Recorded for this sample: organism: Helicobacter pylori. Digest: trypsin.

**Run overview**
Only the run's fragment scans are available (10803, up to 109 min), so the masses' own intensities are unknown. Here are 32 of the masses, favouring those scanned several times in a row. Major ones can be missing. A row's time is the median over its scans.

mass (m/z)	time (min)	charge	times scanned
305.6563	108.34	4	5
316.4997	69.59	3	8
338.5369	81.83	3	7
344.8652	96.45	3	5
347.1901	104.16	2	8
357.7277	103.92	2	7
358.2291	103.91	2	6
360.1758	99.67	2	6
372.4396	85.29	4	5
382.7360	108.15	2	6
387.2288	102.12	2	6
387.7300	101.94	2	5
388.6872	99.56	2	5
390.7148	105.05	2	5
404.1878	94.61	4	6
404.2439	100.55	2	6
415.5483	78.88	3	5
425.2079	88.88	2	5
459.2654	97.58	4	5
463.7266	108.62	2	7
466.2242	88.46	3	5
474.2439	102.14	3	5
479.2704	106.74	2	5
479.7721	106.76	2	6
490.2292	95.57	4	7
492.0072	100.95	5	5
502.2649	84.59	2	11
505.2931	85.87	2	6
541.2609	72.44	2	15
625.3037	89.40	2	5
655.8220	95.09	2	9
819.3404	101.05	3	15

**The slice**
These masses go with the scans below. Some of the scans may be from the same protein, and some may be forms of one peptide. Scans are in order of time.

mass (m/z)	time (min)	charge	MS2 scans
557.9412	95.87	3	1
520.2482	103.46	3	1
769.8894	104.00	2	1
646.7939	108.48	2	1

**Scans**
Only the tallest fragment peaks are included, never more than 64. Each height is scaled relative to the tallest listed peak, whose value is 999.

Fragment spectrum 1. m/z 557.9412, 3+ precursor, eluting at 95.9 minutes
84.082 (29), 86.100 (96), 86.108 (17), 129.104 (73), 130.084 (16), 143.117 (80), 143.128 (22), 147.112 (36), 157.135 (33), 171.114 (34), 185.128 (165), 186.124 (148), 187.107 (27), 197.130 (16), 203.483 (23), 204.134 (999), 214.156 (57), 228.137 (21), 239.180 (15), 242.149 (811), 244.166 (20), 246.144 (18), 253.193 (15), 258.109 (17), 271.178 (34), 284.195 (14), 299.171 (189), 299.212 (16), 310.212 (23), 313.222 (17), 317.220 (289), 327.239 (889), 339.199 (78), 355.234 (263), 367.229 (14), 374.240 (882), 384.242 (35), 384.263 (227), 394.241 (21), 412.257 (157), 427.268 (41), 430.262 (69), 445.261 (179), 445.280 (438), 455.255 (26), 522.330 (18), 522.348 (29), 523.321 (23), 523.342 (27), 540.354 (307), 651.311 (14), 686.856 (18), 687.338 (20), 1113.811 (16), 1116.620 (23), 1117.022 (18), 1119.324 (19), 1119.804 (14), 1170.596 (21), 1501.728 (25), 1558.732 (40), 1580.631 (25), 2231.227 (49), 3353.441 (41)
Ranked matches: unknown

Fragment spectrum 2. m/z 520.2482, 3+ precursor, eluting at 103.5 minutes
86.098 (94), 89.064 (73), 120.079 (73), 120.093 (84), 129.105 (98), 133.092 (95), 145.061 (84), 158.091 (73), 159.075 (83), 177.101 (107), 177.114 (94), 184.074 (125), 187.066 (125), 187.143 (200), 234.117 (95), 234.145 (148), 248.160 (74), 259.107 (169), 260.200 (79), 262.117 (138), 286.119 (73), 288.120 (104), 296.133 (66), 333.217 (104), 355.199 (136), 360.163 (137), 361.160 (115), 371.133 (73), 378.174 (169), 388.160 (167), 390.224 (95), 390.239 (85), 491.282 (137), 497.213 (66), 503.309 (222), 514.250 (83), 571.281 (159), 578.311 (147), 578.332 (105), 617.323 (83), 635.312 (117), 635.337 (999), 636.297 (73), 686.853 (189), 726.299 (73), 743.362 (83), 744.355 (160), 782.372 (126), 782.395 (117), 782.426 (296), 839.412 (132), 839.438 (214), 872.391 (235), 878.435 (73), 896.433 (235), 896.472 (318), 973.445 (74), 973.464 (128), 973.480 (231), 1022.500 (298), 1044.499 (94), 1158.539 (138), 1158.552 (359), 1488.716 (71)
Ranked matches:
#1 ADTINATEATH[Carbamidomethyl]ETK, 35%
#2 ADTINATEATHE[Carbamidomethyl]TK, 5%
#3 other, 60%
Source protein: Cag pathogenicity island protein (HP0520, Q75XC2), if the peptide is right
Ions assigned (first sequence):
| m/z | ion |
|---|---|
| 86.098 | imm. L/I |
| 159.075 | a2 |
| 248.160 | y2 |
| 288.120 | b3 |
| 514.250 | precursor-H2O+++ |
| 571.281 | y4 |
| 743.362 | y6 |
| 744.355 | y13++ |
| 973.464 | y8 |
| 1044.499 | y9 |
| 1158.539 | y10 |

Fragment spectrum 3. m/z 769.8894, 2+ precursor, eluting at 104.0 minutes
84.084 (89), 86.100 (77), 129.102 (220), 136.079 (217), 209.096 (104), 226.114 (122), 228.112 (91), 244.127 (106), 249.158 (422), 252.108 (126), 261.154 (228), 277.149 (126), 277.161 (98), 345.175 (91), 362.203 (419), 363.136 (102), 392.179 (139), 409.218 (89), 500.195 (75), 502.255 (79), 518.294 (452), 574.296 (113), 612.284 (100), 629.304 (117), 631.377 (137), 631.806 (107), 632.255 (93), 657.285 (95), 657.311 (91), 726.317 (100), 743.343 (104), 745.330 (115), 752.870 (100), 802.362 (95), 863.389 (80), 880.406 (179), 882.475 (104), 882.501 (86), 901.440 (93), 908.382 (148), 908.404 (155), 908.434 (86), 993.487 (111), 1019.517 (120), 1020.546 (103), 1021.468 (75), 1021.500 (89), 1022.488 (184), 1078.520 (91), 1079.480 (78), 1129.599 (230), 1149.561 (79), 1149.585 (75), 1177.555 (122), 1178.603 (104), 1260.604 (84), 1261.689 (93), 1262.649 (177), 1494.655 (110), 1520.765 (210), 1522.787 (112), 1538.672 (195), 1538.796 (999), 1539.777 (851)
Ranked matches:
#1 YIDQHNHIGVTNK, 99%
Source protein: Nucleotidyl transferase AbiEii/AbiGii toxin family protein (BB451_07835, A0AB73QIJ4)
Ions assigned:
| m/z | ion |
|---|---|
| 129.102 | y1-H2O |
| 244.127 | y2-NH3 |
| 249.158 | a2 |
| 261.154 | y2 |
| 277.149 | b2 |
| 345.175 | y3-NH3 |
| 362.203 | y3 |
| 392.179 | b3 |
| 502.255 | int HNHI |
| 518.294 | y5 |
| 574.296 | y10++ |
| 629.304 | a5 |
| 631.377 | y6 |
| 631.806 | y11++ |
| 657.311 | b5 |
| 880.406 | a7 |
| 882.475 | y8 |
| 908.404 | b7 |
| 993.487 | a8 |
| 1021.500 | b8 |
| 1078.520 | b9 |
| 1129.599 | y10-H2O |
| 1177.555 | b10 |
| 1260.604 | b11-H2O |
| 1262.649 | y11 |

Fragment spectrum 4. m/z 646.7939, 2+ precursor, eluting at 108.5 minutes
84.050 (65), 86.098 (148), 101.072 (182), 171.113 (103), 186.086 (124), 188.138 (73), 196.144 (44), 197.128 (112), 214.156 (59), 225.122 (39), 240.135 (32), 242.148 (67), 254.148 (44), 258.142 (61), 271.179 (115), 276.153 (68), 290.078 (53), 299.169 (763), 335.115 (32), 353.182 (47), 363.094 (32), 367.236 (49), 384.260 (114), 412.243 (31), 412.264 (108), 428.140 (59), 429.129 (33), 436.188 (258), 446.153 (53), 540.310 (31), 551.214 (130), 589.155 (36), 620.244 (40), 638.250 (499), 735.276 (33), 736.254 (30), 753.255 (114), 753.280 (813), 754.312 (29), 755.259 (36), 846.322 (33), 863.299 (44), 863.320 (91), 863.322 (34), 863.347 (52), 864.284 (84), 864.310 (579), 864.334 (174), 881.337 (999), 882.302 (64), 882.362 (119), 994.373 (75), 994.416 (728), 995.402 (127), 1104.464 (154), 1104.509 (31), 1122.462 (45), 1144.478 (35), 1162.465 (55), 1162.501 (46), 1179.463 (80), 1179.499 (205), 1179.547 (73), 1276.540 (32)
Ranked matches:
#1 LGQIQDSDC[Carbamidomethyl]EK, 99%
Source protein: Adenylosuccinate lyase (purB, P56468)
Ions assigned:
| m/z | ion |
|---|---|
| 86.098 | imm. L/I |
| 101.072 | imm. Q |
| 171.113 | b2 |
| 186.086 | int GQ |
| 214.156 | int QI-CO |
| 242.148 | int QI |
| 258.142 | y2-H2O |
| 271.179 | a3 |
| 276.153 | y2 |
| 299.169 | b3 |
| 384.260 | a4 |
| 412.264 | b4 |
| 436.188 | y3 |
| 446.153 | int QDSD |
| 540.310 | b5 |
| 551.214 | y4 |
| 620.244 | y5-H2O |
| 638.250 | y5 |
| 735.276 | y6-H2O |
| 736.254 | y6-NH3 |
| 753.280 | y6 |
| 863.320 | y7-H2O |
| 864.310 | y7-NH3 |
| 881.337 | y7 |
| 994.416 | y8 |
| 1104.464 | y9-H2O |
| 1122.462 | y9 |
| 1162.465 | y10-NH3 |
| 1179.499 | y10 |

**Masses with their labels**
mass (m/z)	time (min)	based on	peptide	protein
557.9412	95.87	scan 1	no label	-
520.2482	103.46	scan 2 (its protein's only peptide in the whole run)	ADTINATEATH[Carbamidomethyl]ETK (only a guess)	Cag pathogenicity island protein (Q75XC2), if the peptide is right (rests on one peptide)
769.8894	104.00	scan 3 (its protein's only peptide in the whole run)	YIDQHNHIGVTNK	Nucleotidyl transferase AbiEii/AbiGii toxin family protein (A0AB73QIJ4) (rests on one peptide)
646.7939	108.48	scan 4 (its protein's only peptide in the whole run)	LGQIQDSDC[Carbamidomethyl]EK	purB (rests on one peptide)